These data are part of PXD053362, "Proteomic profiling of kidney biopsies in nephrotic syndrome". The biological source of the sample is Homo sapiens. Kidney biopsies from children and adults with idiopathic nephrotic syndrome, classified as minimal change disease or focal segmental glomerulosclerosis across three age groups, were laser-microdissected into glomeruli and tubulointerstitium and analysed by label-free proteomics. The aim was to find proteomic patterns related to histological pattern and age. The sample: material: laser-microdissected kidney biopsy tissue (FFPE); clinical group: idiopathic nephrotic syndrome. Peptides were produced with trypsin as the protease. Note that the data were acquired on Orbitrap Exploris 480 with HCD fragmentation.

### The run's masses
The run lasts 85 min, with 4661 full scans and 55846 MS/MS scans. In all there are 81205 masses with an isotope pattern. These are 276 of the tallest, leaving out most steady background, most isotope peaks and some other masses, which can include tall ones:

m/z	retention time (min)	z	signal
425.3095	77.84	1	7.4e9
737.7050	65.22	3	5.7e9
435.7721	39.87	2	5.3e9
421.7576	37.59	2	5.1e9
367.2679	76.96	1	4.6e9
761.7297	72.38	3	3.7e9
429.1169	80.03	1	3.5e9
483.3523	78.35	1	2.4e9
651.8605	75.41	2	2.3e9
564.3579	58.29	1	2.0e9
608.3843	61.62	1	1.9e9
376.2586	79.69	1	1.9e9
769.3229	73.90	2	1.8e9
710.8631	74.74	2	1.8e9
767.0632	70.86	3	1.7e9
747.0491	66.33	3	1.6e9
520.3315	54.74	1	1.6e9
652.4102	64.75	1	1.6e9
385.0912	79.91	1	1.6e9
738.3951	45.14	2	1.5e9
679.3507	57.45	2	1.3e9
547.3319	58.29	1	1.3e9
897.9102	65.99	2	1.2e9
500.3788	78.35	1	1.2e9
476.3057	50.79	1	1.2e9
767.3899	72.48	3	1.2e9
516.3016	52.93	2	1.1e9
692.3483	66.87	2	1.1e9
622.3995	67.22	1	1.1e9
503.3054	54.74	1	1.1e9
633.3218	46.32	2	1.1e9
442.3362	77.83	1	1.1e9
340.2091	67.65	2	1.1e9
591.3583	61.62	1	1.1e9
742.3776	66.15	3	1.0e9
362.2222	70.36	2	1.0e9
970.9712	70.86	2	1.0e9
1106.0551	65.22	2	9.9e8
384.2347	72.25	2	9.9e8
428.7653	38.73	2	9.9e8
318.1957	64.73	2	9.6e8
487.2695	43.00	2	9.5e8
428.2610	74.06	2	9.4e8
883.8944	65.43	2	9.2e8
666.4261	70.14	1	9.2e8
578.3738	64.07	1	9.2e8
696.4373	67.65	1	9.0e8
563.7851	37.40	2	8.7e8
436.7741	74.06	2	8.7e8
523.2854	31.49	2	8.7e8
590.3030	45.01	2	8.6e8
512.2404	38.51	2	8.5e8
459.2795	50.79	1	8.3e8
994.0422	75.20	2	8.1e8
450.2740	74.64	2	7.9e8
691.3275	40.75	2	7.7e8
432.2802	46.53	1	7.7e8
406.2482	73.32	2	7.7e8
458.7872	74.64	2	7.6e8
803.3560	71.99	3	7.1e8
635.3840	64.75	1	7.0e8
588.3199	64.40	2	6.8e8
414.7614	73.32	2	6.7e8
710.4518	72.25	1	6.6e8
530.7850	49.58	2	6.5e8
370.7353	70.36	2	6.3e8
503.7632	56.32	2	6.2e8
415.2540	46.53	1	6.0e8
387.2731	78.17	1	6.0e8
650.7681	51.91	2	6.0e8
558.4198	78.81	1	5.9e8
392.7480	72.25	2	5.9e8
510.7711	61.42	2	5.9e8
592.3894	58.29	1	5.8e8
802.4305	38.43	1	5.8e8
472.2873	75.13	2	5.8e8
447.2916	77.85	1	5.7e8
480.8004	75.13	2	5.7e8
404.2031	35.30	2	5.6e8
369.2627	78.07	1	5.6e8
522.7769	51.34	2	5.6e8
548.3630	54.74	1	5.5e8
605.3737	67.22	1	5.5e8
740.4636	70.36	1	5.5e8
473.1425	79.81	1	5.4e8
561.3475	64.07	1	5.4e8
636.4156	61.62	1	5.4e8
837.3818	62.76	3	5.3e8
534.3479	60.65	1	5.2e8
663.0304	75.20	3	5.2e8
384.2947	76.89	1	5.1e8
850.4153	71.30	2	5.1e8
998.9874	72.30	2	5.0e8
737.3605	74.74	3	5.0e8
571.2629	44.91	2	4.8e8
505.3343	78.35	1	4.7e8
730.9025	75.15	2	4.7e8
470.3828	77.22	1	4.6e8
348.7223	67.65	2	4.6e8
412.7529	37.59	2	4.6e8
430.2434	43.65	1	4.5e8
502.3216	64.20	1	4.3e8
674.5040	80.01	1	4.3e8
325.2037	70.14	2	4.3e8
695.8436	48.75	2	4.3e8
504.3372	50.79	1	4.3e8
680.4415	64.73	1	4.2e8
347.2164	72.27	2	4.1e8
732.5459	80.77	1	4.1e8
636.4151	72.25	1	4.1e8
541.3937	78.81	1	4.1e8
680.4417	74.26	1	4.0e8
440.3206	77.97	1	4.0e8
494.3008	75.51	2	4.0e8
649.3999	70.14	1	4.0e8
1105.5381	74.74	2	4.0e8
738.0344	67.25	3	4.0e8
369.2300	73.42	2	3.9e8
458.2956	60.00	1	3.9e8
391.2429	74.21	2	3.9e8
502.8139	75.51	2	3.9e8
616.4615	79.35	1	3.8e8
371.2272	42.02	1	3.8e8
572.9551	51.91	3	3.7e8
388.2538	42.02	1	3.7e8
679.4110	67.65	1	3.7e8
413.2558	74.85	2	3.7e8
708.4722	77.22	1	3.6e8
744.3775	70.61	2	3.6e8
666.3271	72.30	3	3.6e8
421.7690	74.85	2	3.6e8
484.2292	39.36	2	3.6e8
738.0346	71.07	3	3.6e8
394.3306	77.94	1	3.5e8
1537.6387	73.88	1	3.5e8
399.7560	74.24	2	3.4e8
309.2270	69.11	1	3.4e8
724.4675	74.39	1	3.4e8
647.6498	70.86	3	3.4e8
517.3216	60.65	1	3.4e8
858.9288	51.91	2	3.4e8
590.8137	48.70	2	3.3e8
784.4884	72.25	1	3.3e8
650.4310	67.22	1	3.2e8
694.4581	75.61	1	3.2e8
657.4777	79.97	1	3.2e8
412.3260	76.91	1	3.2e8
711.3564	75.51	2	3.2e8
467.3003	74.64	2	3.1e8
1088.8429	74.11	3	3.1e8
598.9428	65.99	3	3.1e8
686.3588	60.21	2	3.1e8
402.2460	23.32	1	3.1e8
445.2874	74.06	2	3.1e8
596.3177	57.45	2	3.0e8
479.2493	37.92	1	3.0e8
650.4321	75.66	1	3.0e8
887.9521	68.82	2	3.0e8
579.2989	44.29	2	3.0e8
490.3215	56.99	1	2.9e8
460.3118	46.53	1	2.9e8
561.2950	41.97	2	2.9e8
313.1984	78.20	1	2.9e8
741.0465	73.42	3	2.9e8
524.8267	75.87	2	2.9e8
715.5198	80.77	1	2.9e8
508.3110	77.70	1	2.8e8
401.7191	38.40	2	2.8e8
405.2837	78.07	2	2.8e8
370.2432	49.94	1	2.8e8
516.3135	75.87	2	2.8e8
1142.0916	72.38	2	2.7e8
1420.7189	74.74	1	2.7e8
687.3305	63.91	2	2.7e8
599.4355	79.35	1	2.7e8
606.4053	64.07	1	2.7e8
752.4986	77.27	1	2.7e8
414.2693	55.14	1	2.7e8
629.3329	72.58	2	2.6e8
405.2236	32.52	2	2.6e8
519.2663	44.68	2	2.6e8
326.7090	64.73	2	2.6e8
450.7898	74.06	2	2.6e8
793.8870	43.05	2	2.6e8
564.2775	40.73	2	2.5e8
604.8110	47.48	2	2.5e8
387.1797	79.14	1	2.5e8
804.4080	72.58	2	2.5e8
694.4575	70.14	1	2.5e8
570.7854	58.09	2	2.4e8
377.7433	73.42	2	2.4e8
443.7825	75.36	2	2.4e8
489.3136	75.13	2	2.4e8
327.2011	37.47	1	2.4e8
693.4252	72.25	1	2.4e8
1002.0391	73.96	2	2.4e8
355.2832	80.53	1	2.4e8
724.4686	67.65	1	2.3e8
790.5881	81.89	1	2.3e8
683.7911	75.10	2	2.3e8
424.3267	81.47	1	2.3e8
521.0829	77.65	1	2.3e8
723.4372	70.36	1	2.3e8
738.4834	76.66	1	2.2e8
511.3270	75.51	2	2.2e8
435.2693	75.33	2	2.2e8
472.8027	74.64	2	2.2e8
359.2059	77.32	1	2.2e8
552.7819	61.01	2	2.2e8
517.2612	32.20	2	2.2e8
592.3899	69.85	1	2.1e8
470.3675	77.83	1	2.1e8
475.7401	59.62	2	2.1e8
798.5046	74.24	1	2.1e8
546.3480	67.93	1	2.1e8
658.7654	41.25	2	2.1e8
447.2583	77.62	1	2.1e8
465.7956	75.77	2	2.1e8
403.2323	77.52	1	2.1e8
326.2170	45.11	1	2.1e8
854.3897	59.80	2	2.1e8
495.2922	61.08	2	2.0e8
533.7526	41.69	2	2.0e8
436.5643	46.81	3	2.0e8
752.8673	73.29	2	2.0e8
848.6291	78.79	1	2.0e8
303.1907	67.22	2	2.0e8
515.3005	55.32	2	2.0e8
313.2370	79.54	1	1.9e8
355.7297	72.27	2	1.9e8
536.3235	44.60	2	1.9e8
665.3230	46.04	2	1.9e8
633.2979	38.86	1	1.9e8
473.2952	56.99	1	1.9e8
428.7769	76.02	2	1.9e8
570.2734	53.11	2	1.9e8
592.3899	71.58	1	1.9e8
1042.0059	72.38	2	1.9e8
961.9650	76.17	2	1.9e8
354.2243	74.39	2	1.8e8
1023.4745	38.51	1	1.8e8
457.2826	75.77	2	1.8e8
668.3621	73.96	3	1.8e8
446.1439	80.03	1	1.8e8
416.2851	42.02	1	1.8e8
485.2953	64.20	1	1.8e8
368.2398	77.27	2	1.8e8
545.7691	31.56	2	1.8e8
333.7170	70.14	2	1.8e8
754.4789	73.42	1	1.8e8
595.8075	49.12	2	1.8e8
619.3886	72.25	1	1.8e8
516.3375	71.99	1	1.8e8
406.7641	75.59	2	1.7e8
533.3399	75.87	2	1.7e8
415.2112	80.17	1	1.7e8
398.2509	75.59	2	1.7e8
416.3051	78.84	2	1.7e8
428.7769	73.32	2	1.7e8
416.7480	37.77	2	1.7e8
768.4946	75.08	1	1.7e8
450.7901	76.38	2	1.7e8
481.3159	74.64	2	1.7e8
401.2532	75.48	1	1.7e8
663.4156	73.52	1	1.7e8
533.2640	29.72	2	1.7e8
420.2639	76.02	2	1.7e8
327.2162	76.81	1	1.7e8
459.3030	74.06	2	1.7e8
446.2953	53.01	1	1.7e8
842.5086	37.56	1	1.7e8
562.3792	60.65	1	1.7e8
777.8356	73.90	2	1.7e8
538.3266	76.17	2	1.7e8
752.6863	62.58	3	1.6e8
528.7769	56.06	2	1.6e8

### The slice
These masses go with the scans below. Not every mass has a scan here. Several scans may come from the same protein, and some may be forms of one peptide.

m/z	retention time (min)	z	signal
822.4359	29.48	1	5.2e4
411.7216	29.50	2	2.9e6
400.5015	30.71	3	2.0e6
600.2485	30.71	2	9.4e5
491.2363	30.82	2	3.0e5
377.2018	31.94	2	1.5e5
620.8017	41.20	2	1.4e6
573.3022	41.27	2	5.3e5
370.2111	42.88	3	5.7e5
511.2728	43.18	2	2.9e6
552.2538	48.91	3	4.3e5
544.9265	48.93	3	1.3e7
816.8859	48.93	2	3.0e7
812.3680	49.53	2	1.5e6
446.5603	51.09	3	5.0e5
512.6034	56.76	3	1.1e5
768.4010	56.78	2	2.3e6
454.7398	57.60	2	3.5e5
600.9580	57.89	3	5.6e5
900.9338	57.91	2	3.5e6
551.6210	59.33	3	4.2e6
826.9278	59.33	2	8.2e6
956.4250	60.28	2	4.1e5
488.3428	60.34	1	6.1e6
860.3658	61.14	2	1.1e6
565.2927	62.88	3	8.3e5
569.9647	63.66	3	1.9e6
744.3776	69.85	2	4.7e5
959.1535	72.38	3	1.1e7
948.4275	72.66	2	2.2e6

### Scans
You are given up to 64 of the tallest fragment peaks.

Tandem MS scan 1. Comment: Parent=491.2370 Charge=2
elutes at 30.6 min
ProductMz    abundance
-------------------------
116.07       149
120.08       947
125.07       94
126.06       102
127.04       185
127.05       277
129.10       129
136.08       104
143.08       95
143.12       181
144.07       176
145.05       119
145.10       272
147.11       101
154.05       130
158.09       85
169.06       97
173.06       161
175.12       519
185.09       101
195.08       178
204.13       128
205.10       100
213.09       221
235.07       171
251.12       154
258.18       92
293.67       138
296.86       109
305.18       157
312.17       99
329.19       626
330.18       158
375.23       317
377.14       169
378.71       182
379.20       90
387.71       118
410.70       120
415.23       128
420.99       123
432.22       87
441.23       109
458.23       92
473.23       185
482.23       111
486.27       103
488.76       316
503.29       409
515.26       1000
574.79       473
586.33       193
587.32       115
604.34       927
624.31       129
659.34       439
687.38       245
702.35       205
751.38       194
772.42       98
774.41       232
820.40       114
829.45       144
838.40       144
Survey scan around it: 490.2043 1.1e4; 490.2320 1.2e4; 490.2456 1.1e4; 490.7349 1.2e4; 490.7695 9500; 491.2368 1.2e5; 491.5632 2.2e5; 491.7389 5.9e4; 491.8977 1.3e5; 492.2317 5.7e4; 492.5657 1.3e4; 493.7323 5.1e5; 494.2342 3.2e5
Assigned peaks:
a1 116.07
b1 144.07
y1-NH3 158.09
y1 175.12
b2-H2O 213.09
y5-H2O++ 293.67
y3 375.23
internal-M(+15.99)TQ 377.14
y7-H2O++ 410.70
prec-H2O++ 482.23
y4-NH3 486.27
y4 503.29
y5-H2O 586.33
y5-NH3 587.32
y5 604.34
y6-CH4SO 687.38
y6 751.38
y7-CH4SO 774.41
y7-H2O 820.40
y7 838.40
Possible sequences:
#1 (+42.01)-TSM(+15.99)TQSLR [very strong]

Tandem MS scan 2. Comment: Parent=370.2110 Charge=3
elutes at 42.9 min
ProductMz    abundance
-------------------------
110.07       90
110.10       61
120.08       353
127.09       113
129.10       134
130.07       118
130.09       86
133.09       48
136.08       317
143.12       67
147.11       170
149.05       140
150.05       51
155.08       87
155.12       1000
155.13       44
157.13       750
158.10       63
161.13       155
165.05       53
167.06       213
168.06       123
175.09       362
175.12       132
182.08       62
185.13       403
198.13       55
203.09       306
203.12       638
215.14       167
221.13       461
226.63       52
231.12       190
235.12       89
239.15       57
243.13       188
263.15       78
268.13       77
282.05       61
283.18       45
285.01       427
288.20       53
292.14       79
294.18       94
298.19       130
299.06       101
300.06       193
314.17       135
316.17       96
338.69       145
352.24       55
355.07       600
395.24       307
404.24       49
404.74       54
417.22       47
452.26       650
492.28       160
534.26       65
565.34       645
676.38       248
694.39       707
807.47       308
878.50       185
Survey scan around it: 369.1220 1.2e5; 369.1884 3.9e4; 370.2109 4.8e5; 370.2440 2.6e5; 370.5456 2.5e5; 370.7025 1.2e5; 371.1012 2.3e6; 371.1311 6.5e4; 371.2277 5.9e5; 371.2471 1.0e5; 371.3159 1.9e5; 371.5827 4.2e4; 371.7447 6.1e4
Assigned peaks:
y1 175.12
y5++ 283.18
y6-H2O++ 338.69
y7-H2O++ 395.24
y7++ 404.24
y5 565.34
y6-H2O 676.38
y6 694.39
y7 807.47
Possible sequences:
#1 LMGIEVPPPR [strong]

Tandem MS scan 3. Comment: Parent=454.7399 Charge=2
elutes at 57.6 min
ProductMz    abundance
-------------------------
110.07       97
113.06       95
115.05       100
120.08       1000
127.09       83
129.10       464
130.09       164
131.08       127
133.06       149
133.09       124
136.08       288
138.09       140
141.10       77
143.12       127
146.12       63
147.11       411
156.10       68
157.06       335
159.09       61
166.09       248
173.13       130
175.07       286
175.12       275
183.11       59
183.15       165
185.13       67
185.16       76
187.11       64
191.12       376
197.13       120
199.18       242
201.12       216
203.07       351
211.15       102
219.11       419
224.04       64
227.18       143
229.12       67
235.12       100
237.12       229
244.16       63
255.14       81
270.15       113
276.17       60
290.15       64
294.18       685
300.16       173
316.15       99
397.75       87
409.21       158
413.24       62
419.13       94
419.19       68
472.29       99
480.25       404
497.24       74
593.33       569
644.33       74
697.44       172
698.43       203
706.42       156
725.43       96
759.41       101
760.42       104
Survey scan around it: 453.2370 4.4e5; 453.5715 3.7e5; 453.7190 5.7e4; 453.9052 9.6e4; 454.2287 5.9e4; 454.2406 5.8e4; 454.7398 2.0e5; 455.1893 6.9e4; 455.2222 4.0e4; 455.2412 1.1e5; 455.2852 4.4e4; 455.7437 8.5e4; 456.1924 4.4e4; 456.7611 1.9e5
Assigned peaks:
immonium F 120.08
y1-H2O 129.10
y1-NH3 130.09
y1 147.11
a2 175.07
b2 203.07
y2-H2O 276.17
y2 294.18
internal-LAD 300.16
b3 316.15
y3 409.21
internal-DILA 413.24
y4 480.25
y5 593.33
y6 706.42
Possible sequences:
#1 SDILADFK [very strong]

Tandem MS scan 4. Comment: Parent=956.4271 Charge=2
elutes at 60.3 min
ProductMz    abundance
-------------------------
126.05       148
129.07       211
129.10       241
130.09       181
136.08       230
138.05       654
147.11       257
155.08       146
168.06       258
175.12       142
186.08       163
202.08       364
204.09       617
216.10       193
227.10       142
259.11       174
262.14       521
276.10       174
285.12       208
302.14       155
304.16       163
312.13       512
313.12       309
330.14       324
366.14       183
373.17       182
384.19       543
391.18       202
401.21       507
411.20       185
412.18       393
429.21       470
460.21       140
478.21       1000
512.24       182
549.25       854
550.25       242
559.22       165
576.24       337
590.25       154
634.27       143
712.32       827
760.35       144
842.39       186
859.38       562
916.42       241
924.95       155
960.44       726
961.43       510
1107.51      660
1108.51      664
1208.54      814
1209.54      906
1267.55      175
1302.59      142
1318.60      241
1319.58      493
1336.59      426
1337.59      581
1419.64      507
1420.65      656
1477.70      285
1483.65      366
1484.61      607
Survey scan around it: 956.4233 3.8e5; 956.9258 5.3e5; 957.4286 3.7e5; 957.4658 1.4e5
Assigned peaks:
b2 129.07
y1-H2O 129.10
y1-NH3 130.09
immonium Y 136.08
y1 147.11
internal-SN 202.08
b3 216.10
y2 262.14
internal-M(+15.99)Q 276.10
a4 302.14
b4-H2O 312.13
b4-NH3 313.12
b4 330.14
y3-H2O 373.17
y3 391.18
a5 401.21
b5-H2O 411.20
b5-NH3 412.18
b5 429.21
y4-H2O 460.21
y4 478.21
y5 549.25
b6-NH3 559.22
b6 576.24
y6 712.32
y7 859.38
y8 960.44
y9 1107.51
y9 iso1 1108.51
y10 1208.54
y10 iso1 1209.54
y11-H2O 1318.60
y11-NH3 1319.58
y11 1336.59
y11 iso1 1337.59
y12-CH4SO 1419.64
y12-CH4SO iso1 1420.65
y12 1483.65
Possible sequences:
#1 AGSNVM(+15.99)QTFTFYASEDK [very strong]

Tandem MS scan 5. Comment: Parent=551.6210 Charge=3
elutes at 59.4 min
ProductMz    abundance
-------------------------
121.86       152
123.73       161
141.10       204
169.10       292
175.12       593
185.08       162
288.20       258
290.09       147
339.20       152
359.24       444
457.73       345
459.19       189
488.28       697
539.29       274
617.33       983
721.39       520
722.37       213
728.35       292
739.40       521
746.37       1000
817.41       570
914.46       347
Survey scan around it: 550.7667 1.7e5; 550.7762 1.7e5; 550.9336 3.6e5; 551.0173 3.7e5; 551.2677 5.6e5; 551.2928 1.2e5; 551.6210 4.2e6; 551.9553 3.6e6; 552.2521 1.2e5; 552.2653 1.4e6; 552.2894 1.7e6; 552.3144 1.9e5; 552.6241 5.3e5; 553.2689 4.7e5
Assigned peaks:
a2 141.10
b2 169.10
y1 175.12
y2 288.20
y3 359.24
y8++ 457.73
y4 488.28
b5 539.29
y5 617.33
b7-H2O 721.39
b7-NH3 722.37
y6-H2O 728.35
b7 739.40
y6 746.37
y7 817.41
y8 914.46
Possible sequences:
#1 APLQELSPAEEEALR [very strong]

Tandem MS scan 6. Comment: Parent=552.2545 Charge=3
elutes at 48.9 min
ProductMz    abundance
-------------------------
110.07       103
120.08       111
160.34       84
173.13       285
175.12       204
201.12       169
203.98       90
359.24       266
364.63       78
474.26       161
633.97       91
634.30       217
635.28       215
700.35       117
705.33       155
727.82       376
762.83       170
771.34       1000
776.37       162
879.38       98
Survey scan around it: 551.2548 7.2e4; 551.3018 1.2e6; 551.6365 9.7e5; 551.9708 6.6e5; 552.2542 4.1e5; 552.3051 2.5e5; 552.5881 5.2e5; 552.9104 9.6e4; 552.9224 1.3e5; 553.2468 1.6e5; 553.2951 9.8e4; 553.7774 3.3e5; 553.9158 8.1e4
Assigned peaks:
a2 173.13
y1 175.12
b2 201.12
y3 359.24
y4 474.26
y5 634.30
y11++ 635.28
y6 705.33
y13++ 727.82
y14-NH3++ 762.83
y14++ 771.34
y7 776.37
b8 879.38
Possible sequences:
#1 ISGQEVNEAAC(+57.02)DIAR with a sodium ion in place of a proton (+21.982 Da); the site is not settled [strong]

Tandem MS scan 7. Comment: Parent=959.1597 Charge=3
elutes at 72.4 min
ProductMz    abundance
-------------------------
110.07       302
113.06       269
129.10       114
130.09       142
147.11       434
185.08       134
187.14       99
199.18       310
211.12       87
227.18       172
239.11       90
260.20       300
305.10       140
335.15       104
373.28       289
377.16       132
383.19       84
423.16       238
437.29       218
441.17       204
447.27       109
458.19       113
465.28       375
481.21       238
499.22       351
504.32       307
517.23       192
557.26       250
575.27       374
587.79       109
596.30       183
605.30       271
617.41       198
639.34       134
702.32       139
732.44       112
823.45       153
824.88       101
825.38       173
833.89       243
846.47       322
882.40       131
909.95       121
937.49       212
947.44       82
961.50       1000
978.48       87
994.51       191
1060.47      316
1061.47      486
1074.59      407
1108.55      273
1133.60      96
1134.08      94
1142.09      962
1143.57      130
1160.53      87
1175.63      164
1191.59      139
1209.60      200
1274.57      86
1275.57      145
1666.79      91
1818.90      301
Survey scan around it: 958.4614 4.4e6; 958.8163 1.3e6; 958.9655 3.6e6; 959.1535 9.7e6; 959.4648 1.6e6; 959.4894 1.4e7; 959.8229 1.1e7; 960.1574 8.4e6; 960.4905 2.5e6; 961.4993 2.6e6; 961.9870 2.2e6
Assigned peaks:
immonium H 110.07
a2 129.10
y1-NH3 130.09
y1 147.11
b11-H2O++ 596.30
b11++ 605.30
b10 1108.55
y21-H2O++ 1134.08
b11-H2O 1191.59
b11 1209.60
Possible sequences:
#1 GVKPAHC(+57.02)EKTTVFKSLGMAVEDTVAAK picked at isotope +1 [weak]

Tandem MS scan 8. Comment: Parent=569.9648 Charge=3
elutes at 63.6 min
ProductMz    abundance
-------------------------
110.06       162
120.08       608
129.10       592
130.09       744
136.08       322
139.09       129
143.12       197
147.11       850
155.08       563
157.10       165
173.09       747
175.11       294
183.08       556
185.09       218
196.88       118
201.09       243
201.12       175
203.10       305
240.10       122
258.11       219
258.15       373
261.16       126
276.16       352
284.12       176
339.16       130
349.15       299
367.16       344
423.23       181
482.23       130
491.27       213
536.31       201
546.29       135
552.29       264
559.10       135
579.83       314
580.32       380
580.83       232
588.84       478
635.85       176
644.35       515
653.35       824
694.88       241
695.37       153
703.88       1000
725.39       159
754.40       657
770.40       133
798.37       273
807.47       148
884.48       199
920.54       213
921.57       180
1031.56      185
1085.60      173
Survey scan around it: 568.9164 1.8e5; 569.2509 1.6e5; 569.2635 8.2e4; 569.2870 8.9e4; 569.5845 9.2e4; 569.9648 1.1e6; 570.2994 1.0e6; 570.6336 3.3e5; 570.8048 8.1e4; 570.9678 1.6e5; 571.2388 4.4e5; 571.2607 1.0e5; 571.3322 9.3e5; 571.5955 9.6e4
Assigned peaks:
immonium F 120.08
y1-H2O 129.10
y1-NH3 130.09
y1 147.11
a2 173.09
internal-TT-CO 175.11
b2-H2O 183.08
internal-TT-H2O 185.09
b2 201.09
internal-TT 203.10
internal-EQ-H2O 240.10
internal-EQ 258.11
y2-H2O 258.15
internal-LF 261.16
y2 276.16
b3-H2O 284.12
y3 423.23
y4 536.31
y9-H2O++ 579.83
y9-NH3++ 580.32
y9++ 588.84
y10-H2O++ 644.35
y10++ 653.35
y11-H2O++ 694.88
y11-NH3++ 695.37
y11++ 703.88
y12++ 754.40
y6 807.47
y7 920.54
Possible sequences:
#1 EATTEQQLK(+14.02)ELFEK [weak]
#2 EATTEQQLKE(+14.02)LFEK [very weak]

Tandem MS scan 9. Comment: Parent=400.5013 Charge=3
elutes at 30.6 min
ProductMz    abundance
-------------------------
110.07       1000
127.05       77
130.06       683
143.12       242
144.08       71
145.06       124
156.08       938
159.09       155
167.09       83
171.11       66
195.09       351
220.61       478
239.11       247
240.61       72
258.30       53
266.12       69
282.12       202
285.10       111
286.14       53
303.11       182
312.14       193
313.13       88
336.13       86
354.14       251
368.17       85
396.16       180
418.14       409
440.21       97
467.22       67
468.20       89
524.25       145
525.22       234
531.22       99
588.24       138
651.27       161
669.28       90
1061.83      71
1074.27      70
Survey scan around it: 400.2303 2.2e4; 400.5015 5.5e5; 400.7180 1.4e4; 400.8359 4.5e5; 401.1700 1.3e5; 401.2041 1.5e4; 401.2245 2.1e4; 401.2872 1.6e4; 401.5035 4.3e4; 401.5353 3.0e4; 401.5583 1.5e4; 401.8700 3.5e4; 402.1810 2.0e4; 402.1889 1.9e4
Assigned peaks:
immonium H 110.07
internal-GS-H2O 127.05
internal-GS 145.06
y1 156.08
immonium W 159.09
a2 167.09
b2 195.09
y2-CH4SO 239.11
y4++ 266.12
b3 282.12
y2-H2O 285.10
internal-GLD 286.14
y2 303.11
y3-CH4SO 354.14
y3 418.14
a4 440.21
y4-CH4SO 467.22
b4 468.20
y5-CH4SO 524.25
b5 525.22
y4 531.22
y5 588.24
b7-H2O 651.27
b7 669.28
Possible sequences:
#1 HGSWGSGLDM(+15.99)H [very strong]

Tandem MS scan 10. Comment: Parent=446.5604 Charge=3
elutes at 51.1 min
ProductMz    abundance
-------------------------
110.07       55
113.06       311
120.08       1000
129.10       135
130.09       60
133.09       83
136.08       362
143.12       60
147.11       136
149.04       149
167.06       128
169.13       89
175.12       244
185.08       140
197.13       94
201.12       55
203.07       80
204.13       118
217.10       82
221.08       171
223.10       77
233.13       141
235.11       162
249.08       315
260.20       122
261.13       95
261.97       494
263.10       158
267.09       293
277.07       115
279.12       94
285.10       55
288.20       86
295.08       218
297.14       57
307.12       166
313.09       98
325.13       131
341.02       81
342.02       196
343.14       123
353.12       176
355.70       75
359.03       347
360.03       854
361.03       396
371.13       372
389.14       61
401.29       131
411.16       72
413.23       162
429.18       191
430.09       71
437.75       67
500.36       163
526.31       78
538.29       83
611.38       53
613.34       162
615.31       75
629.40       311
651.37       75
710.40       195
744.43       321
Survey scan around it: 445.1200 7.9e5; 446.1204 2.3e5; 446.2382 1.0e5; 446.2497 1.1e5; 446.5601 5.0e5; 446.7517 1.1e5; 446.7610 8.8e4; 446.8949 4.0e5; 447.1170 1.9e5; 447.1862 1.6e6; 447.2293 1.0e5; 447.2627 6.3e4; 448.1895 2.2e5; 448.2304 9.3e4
Assigned peaks:
immonium H 110.07
immonium F 120.08
immonium Y 136.08
y1 175.12
b2-CH4SO 197.13
a2 233.13
b2 261.13
y6++ 355.70
y3 413.23
y4 526.31
y5 613.34
y6 710.40
Possible sequences:
#1 M(+15.99)LGFYPSITHR [strong]

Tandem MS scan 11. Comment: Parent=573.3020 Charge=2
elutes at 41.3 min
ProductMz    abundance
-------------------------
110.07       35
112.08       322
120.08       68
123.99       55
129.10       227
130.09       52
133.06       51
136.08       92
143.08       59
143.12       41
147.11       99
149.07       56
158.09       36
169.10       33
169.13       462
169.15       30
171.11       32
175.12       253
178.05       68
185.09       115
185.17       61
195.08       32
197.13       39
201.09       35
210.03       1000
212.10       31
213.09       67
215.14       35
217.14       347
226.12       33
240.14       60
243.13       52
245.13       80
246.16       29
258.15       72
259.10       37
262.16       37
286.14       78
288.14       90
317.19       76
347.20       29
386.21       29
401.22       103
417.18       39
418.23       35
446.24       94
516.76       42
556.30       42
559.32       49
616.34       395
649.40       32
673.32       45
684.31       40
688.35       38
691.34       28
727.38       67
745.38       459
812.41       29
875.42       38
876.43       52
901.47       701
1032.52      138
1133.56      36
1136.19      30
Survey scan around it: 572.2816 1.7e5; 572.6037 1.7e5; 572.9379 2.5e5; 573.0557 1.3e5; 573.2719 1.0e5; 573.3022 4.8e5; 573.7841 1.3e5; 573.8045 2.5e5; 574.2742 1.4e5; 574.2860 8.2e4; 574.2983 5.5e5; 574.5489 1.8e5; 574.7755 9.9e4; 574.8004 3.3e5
Assigned peaks:
internal-AA 143.08
internal-GL-CO 143.12
y1-NH3 158.09
internal-GL 171.11
y1 175.12
internal-EA 201.09
internal-LE-CO 215.14
a2 217.14
internal-LE 243.13
b2 245.13
y2 246.16
internal-K(+27.99)E-CO 258.15
internal-K(+27.99)E 286.14
internal-MK(+27.99) 288.14
y3 317.19
b3 401.22
internal-MK(+27.99)E 417.18
y4 446.24
y9++ 516.76
y5 559.32
y6 616.34
y7-H2O 727.38
y7 745.38
y8 901.47
y9 1032.52
Possible sequences:
#1 LMK(+27.99)EGLEAAR [strong]

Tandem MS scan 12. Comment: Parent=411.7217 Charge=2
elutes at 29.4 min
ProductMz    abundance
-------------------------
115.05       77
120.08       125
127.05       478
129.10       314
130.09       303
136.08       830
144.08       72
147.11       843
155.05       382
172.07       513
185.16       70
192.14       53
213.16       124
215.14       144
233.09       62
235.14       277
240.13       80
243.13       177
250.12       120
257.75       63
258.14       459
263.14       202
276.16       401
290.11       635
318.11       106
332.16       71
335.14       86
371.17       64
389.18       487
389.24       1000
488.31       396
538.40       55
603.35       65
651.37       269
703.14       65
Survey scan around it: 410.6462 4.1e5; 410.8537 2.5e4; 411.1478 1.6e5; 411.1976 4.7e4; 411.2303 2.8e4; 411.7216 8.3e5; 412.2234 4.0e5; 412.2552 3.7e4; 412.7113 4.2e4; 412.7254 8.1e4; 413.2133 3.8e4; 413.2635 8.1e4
Assigned peaks:
y1-H2O 129.10
y1-NH3 130.09
immonium Y 136.08
a2 144.08
y1 147.11
b2-NH3 155.05
b2 172.07
internal-VL-CO 185.16
internal-VL 213.16
internal-LE-CO 215.14
internal-YV-CO 235.14
internal-LE 243.13
y2-H2O 258.14
internal-YV 263.14
y2 276.16
b3-NH3 318.11
b3 335.14
y3 389.24
y4 488.31
y5 651.37
Possible sequences:
#1 GNYVLEK [very strong]

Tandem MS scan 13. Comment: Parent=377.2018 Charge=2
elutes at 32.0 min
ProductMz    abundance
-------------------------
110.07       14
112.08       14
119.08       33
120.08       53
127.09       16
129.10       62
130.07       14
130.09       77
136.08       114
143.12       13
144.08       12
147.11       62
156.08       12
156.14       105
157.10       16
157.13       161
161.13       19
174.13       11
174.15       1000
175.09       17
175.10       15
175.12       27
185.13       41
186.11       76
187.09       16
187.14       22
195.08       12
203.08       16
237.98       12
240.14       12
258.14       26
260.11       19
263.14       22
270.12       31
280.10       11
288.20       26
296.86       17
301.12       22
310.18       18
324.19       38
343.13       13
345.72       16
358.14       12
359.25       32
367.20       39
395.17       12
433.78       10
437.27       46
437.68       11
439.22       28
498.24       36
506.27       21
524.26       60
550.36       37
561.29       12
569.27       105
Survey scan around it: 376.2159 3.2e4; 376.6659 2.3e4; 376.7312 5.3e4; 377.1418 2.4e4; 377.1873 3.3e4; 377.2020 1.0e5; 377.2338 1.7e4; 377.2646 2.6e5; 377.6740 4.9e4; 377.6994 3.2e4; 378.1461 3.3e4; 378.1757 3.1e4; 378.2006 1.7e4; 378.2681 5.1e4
Assigned peaks:
y1-H2O 129.10
y1-NH3 130.09
immonium Y 136.08
y1 147.11
a2 157.13
b2 185.13
internal-AMG 260.11
y2 310.18
y3 367.20
y4 498.24
y5 569.27
Possible sequences:
#1 ALAMGYK [strong]

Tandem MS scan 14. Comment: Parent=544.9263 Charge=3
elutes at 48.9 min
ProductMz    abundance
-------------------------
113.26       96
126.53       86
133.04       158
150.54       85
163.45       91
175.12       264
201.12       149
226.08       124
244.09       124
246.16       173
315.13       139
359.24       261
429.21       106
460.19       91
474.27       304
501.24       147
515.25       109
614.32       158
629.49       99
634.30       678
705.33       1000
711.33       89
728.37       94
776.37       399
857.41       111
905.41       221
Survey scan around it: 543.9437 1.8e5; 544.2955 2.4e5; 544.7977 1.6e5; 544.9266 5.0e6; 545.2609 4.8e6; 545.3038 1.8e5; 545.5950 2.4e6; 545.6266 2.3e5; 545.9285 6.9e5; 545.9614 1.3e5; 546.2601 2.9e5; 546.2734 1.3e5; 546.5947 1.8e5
Against scan 6, this peptide measures about 21.98 Da lighter. Recurring here: that scan's b2, y1, y3, y4, y5, y6 and y7. Moved by the same mass: scan 6's b8 to 857.41.
Assigned peaks:
immonium C(cam) 133.04
y1 175.12
b2 201.12
internal-NE-H2O 226.08
internal-NE 244.09
y2 246.16
internal-GQE 315.13
y3 359.24
internal-AC(+57.02)DI 460.19
y4 474.27
y9-H2O++ 501.24
b5 515.25
b6 614.32
y5 634.30
y6 705.33
b7-NH3 711.33
b7 728.37
y7 776.37
b8 857.41
y8 905.41
Possible sequences:
#1 ISGQEVNEAAC(+57.02)DIAR [very strong]

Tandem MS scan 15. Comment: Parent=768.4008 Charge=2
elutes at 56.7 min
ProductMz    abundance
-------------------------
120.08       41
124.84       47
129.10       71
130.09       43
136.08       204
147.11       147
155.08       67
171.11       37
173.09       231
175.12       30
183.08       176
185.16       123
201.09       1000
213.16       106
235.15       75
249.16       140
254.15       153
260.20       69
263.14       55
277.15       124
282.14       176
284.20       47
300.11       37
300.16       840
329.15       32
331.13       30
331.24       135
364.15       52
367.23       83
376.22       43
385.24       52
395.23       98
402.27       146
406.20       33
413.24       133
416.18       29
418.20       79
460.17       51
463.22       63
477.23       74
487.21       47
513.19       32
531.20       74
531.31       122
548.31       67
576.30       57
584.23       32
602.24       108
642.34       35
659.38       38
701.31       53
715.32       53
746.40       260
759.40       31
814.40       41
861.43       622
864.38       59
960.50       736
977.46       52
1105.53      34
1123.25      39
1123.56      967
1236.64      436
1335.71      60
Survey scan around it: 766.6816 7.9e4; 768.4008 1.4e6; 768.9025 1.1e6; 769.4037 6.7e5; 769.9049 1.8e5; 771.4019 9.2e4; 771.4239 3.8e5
Assigned peaks:
y1-H2O 129.10
y1-NH3 130.09
immonium Y 136.08
y1 147.11
internal-AV 171.11
a2 173.09
b2-H2O 183.08
internal-VL-CO 185.16
b2 201.09
internal-VL 213.16
internal-YV-CO 235.15
internal-LY-CO 249.16
y2 260.20
internal-YV 263.14
internal-LY 277.15
b3-H2O 282.14
internal-AVL 284.20
b3 300.16
internal-QEA 329.15
internal-DSQ 331.13
y3 331.24
internal-VLY 376.22
y4-NH3 385.24
b4-H2O 395.23
y4 402.27
b4 413.24
internal-DSQE 460.17
y5 531.31
a5 548.31
b5 576.30
y6 659.38
y7 746.40
prec-H2O++ 759.40
y8 861.43
y9 960.50
y10 1123.56
y11 1236.64
y12 1335.71
Possible sequences:
#1 EAVLYVDSQEAALK [very strong]

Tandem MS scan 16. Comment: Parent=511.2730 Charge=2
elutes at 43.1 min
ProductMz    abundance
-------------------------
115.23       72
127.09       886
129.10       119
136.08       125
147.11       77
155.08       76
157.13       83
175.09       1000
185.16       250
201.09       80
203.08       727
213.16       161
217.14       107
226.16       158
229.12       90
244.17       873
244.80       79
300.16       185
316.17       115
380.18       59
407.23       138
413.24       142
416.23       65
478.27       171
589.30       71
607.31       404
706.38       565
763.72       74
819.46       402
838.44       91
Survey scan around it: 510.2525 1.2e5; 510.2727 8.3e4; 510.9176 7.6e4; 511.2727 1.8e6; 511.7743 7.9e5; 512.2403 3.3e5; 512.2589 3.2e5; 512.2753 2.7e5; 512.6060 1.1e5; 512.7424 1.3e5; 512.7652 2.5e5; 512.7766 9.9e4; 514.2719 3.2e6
Assigned peaks:
y1-H2O 129.10
immonium Y 136.08
y1 147.11
a2 175.09
internal-IV-CO 185.16
internal-EA 201.09
b2 203.08
internal-IV 213.16
y2-H2O 226.16
internal-VE 229.12
y2 244.17
internal-VEA 300.16
b3 316.17
y3 407.23
internal-IVEA 413.24
y4 478.27
y5 607.31
y6 706.38
y7 819.46
Possible sequences:
#1 AMIVEAYPK [very strong]

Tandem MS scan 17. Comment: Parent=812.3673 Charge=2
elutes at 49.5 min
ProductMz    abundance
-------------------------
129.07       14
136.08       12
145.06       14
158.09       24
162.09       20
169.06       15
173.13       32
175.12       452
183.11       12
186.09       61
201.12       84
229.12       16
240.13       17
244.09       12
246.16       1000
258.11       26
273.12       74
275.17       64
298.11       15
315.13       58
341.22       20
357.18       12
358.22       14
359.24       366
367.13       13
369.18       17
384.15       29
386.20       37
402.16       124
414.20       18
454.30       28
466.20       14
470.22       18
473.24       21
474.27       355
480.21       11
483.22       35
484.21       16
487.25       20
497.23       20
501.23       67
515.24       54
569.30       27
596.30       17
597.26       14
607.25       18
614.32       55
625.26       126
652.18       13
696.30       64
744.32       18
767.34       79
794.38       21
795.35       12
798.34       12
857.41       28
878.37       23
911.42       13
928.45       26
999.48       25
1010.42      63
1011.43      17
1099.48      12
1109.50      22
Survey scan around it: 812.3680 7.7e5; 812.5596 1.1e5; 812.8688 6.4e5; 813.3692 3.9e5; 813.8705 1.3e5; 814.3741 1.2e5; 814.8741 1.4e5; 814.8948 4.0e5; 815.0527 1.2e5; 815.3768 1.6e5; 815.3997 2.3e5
Compared with scan 14, the neutral mass is about 9.04 Da lighter. The peaks in common include that scan's b2, b5, b6, b8, y1, y2, y3 and y4. Moved by the same mass: scan 14's y5 to 625.26, y6 to 696.30, y7 to 767.34.
Assigned peaks:
internal-SG 145.06
y1-NH3 158.09
a2 173.13
y1 175.12
b2-H2O 183.11
internal-GQ 186.09
b2 201.12
b3-H2O 240.13
internal-NE 244.09
y2 246.16
internal-QE 258.11
internal-SGQ 273.12
internal-GQE 315.13
internal-QEV 357.18
y3 359.24
b4-NH3 369.18
b4 386.20
internal-SGQE 402.16
y4 474.27
a5 487.25
b5-H2O 497.23
b5 515.24
b6-H2O 596.30
y5-H2O 607.25
b6 614.32
y5 625.26
y6 696.30
y7 767.34
b8 857.41
y8-H2O 878.37
b9-NH3 911.42
b9 928.45
b10 999.48
y9 1010.42
y10 1109.50
Possible sequences:
#1 ISGQEVNEAAC(+47.98)DIAR [strong]

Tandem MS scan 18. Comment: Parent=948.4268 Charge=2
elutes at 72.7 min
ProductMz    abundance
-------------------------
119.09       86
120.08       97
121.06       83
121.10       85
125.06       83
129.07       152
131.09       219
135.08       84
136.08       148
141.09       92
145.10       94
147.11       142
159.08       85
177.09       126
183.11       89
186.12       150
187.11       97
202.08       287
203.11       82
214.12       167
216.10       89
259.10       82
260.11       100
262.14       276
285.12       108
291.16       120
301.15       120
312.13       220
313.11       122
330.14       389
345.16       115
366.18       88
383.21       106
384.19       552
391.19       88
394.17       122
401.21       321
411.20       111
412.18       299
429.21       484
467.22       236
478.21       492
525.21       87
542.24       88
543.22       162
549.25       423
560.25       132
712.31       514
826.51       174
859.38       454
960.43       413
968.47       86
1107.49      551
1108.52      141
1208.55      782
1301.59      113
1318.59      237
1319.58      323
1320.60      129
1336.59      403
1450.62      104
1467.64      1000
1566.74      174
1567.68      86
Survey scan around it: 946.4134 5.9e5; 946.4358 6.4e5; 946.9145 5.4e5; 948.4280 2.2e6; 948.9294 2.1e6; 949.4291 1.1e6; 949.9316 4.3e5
Relative to scan 4, this peptide measures about 16.00 Da lighter. Recurring here: that scan's y4, y5, y6, y7, y8, y9, y10 and y11. Shifted by that mass: scan 4's b6 to 560.25, y12 to 1467.64.
Assigned peaks:
immonium F 120.08
b2 129.07
immonium Y 136.08
y1 147.11
internal-AS 159.08
internal-NV-CO 186.12
internal-SN 202.08
internal-NV 214.12
b3 216.10
internal-GSN 259.10
internal-MQ 260.11
y2 262.14
internal-SNV 301.15
b4-H2O 312.13
b4-NH3 313.11
b4 330.14
internal-NVM 345.16
y3 391.19
a5 401.21
b5-H2O 411.20
b5-NH3 412.18
b5 429.21
y4 478.21
b6-H2O 542.24
b6-NH3 543.22
y5 549.25
b6 560.25
y6 712.31
y7 859.38
y8 960.43
y9 1107.49
y10 1208.55
y11-H2O 1318.59
y11-NH3 1319.58
y11 1336.59
y12-NH3 1450.62
y12 1467.64
y13 1566.74
Possible sequences:
#1 AGSNVMQTFTFYASEDK [very strong]

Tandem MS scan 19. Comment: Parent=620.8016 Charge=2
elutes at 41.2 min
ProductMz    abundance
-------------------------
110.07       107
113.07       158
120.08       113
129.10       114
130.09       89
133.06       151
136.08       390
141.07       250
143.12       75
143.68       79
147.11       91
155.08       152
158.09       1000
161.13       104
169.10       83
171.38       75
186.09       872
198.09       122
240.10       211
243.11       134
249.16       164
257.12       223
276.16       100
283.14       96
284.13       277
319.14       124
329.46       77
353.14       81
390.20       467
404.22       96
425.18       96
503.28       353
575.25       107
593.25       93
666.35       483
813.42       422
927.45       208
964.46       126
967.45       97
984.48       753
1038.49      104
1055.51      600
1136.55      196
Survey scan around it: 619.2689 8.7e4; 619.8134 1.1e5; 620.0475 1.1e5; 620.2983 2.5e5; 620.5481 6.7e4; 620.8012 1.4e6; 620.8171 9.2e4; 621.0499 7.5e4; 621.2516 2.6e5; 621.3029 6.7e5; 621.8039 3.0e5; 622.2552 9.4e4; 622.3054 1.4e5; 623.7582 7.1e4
Assigned peaks: nothing assigned
Possible sequences: unassigned

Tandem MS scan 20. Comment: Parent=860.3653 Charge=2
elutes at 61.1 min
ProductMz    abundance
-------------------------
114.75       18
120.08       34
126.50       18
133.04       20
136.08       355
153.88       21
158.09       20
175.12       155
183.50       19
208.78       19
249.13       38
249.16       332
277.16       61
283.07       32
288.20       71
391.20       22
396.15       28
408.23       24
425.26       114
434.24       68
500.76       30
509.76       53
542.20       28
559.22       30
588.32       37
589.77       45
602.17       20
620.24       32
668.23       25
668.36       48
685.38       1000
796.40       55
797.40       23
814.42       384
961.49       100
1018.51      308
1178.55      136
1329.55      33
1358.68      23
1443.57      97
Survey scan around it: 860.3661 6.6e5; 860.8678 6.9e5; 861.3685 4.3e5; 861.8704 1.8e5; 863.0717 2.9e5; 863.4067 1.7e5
Assigned peaks:
immonium F 120.08
immonium C(cam) 133.04
immonium Y 136.08
y1-NH3 158.09
y1 175.12
a2 249.16
b2 277.16
y2 288.20
b4 391.20
y3-NH3 408.23
y3 425.26
y8-H2O++ 500.76
y8++ 509.76
b5 542.20
y4 588.32
y9++ 589.77
y5-NH3 668.36
y5 685.38
y6-H2O 796.40
y6-NH3 797.40
y6 814.42
y7 961.49
y8 1018.51
y9 1178.55
y10 1329.55
y12 1443.57
Possible sequences:
#1 YIGGC(+47.98)C(+57.02)GFEPYHIR [strong]

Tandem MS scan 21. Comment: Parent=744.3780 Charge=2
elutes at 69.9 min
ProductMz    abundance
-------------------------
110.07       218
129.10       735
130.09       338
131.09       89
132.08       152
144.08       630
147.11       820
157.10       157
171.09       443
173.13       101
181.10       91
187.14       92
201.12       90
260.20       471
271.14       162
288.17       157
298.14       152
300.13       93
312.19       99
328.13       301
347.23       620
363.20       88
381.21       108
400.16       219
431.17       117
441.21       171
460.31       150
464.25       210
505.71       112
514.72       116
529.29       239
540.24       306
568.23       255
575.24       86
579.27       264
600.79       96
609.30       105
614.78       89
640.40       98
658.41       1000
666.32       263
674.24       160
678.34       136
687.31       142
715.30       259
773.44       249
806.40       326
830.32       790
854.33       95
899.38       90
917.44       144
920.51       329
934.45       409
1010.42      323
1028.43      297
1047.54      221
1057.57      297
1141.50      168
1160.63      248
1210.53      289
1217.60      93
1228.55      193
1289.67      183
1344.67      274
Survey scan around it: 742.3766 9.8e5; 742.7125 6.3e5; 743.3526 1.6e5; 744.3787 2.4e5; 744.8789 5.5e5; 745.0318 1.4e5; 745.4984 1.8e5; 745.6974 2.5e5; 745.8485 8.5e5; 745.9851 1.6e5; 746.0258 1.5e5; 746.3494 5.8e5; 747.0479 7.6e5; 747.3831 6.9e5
Assigned peaks:
immonium H 110.07
a2 129.10
y1-NH3 130.09
y1 147.11
b2 157.10
internal-IS-CO 173.13
internal-IS 201.12
y2 260.20
b3 271.14
internal-PTI 312.19
y3 347.23
internal-HFD 400.16
b4 431.17
y4 460.31
b9-H2O++ 505.71
b9++ 514.72
y9++ 529.29
a5 540.24
b5 568.23
y10-NH3++ 600.79
y10++ 609.30
b11++ 614.78
y6-H2O 640.40
y6 658.41
y11++ 666.32
a6 687.31
b6 715.30
y7 773.44
b7 830.32
y8 920.51
b9-H2O 1010.42
b9 1028.43
y9 1057.57
b10 1141.50
b11-H2O 1210.53
y10 1217.60
b11 1228.55
Possible sequences:
#1 GVNC(+57.02)HFDPTISLK [strong]

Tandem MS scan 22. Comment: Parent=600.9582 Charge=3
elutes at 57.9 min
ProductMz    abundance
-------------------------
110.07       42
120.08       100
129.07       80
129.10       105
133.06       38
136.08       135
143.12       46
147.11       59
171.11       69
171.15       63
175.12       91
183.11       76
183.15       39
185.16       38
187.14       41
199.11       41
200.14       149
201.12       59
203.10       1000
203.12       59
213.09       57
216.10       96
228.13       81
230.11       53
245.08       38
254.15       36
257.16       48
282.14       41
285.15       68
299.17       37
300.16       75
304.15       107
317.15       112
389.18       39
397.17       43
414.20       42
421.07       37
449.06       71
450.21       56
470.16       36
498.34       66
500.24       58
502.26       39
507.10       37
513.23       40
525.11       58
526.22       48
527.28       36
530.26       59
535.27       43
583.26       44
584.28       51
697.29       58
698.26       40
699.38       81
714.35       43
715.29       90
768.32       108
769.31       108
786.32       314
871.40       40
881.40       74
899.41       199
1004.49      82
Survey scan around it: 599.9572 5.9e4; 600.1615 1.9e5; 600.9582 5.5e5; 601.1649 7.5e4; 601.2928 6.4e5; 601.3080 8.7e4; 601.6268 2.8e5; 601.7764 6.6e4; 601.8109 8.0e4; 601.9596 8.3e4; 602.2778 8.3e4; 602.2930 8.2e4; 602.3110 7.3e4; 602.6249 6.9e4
Assigned peaks:
internal-AG 129.07
internal-VA-CO 143.12
internal-VA 171.11
internal-TP 199.11
a2 200.14
y2 203.10
internal-SQ 216.10
b2 228.13
internal-QT 230.11
internal-DE 245.08
b3-NH3 282.14
internal-VAGG 285.15
b3 299.17
internal-DAL 300.16
y3 304.15
internal-SQT 317.15
b4-NH3 397.17
b4 414.20
b5-NH3 526.22
b7-H2O 697.29
b7-NH3 698.26
y8-H2O 714.35
b7 715.29
b8-H2O 768.32
b8-NH3 769.31
b8 786.32
b9-H2O 881.40
b9 899.41
Possible sequences:
#1 QVADEGDALVAGGVSQTPS [strong]

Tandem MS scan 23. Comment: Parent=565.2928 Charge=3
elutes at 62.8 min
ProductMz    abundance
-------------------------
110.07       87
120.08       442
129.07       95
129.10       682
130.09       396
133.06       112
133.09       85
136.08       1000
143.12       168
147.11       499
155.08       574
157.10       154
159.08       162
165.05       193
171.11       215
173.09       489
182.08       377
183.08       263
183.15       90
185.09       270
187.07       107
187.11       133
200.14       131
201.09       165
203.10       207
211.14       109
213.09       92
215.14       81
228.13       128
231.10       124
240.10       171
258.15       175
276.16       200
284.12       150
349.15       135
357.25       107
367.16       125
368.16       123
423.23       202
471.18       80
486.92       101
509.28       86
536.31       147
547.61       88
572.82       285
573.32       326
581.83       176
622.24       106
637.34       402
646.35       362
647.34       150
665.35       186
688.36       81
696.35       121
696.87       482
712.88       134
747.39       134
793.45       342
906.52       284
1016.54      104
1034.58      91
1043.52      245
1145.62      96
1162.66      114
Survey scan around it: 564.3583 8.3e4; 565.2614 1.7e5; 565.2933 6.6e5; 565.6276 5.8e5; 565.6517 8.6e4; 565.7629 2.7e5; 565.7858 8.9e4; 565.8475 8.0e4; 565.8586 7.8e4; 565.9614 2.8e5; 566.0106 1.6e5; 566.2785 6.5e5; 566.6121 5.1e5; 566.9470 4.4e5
Assigned peaks:
immonium F 120.08
y1-H2O 129.10
y1-NH3 130.09
y1 147.11
a2 173.09
b2-H2O 183.08
internal-TT-H2O 185.09
b2 201.09
internal-TT 203.10
internal-TE-H2O 213.09
internal-TE 231.10
y2-H2O 258.15
y2 276.16
b3-H2O 284.12
y3 423.23
y8-NH3++ 509.28
y4 536.31
y9-H2O++ 572.82
y9-NH3++ 573.32
y9++ 581.83
y10-H2O++ 637.34
y10++ 646.35
y5-H2O 647.34
y5 665.35
y11-NH3++ 688.36
y11++ 696.87
y12++ 747.39
y6 793.45
y7 906.52
y8 1034.58
y9-NH3 1145.62
y9 1162.66
Possible sequences:
#1 EATTEQQLKELFEK [very strong]

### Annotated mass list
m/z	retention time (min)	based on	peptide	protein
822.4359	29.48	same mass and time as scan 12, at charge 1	GNYVLEK	BHMT
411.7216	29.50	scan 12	GNYVLEK	BHMT
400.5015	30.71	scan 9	HGSWGSGLDM(+15.99)H	BHMT (or a close relative)
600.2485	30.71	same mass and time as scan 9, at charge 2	HGSWGSGLDM(+15.99)H	BHMT (or a close relative)
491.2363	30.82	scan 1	(+42.01)-TSM(+15.99)TQSLR	ACOT13
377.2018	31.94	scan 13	ALAMGYK	HADHB
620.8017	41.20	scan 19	unlabelled	-
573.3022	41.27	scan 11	LMK(+27.99)EGLEAAR	BHMT
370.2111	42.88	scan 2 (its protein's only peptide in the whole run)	LMGIEVPPPR	HDX (rests on one peptide)
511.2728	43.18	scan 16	AMIVEAYPK	HADHB
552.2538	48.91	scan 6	ISGQEVNEAAC(+57.02)DIAR with a sodium ion in place of a proton (+21.982 Da) (unlocalised)	BHMT
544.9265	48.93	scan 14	ISGQEVNEAAC(+57.02)DIAR	BHMT
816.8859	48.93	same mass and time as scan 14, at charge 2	ISGQEVNEAAC(+57.02)DIAR	BHMT
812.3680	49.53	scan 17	ISGQEVNEAAC(+47.98)DIAR	BHMT
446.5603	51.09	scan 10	M(+15.99)LGFYPSITHR	MT-ND5
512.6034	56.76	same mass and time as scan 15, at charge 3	EAVLYVDSQEAALK	CRYM
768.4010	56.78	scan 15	EAVLYVDSQEAALK	CRYM
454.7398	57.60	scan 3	SDILADFK	ABAT
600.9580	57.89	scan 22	QVADEGDALVAGGVSQTPS	BHMT
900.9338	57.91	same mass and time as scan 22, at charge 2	QVADEGDALVAGGVSQTPS	BHMT
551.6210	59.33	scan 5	APLQELSPAEEEALR	HOGA1
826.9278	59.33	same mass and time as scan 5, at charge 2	APLQELSPAEEEALR	HOGA1
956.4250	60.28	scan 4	AGSNVM(+15.99)QTFTFYASEDK	BHMT
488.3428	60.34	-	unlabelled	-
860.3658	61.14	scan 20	YIGGC(+47.98)C(+57.02)GFEPYHIR	BHMT (or a close relative)
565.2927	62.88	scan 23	EATTEQQLKELFEK	BHMT
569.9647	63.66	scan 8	EATTEQQLK(+14.02)ELFEK (site uncertain)	BHMT
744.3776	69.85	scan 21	GVNC(+57.02)HFDPTISLK	BHMT
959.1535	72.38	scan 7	GVKPAHC(+57.02)EKTTVFKSLGMAVEDTVAAK picked at isotope +1 (only a guess)	CRYM, if the peptide is right
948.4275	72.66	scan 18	AGSNVMQTFTFYASEDK	BHMT

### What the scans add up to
- Scans 4, 6, 8, 9, 11, 12, 14, 17, 18, 20, 21, 22 and 23: 9 peptides of Betaine--homocysteine S-methyltransferase 1 (BHMT, Q93088). These scans cover residues 66-82, 87-127, 214-226, 230-239, 295-308, 328-338 and 387-400 of its 406 residues. 2 of the peptides could also come from a close relative.
- Scans 13 and 16: 2 peptides of Trifunctional enzyme subunit beta, mitochondrial (HADHB, P55084). These scans cover residues 326-332 and 466-474 of its 474 residues.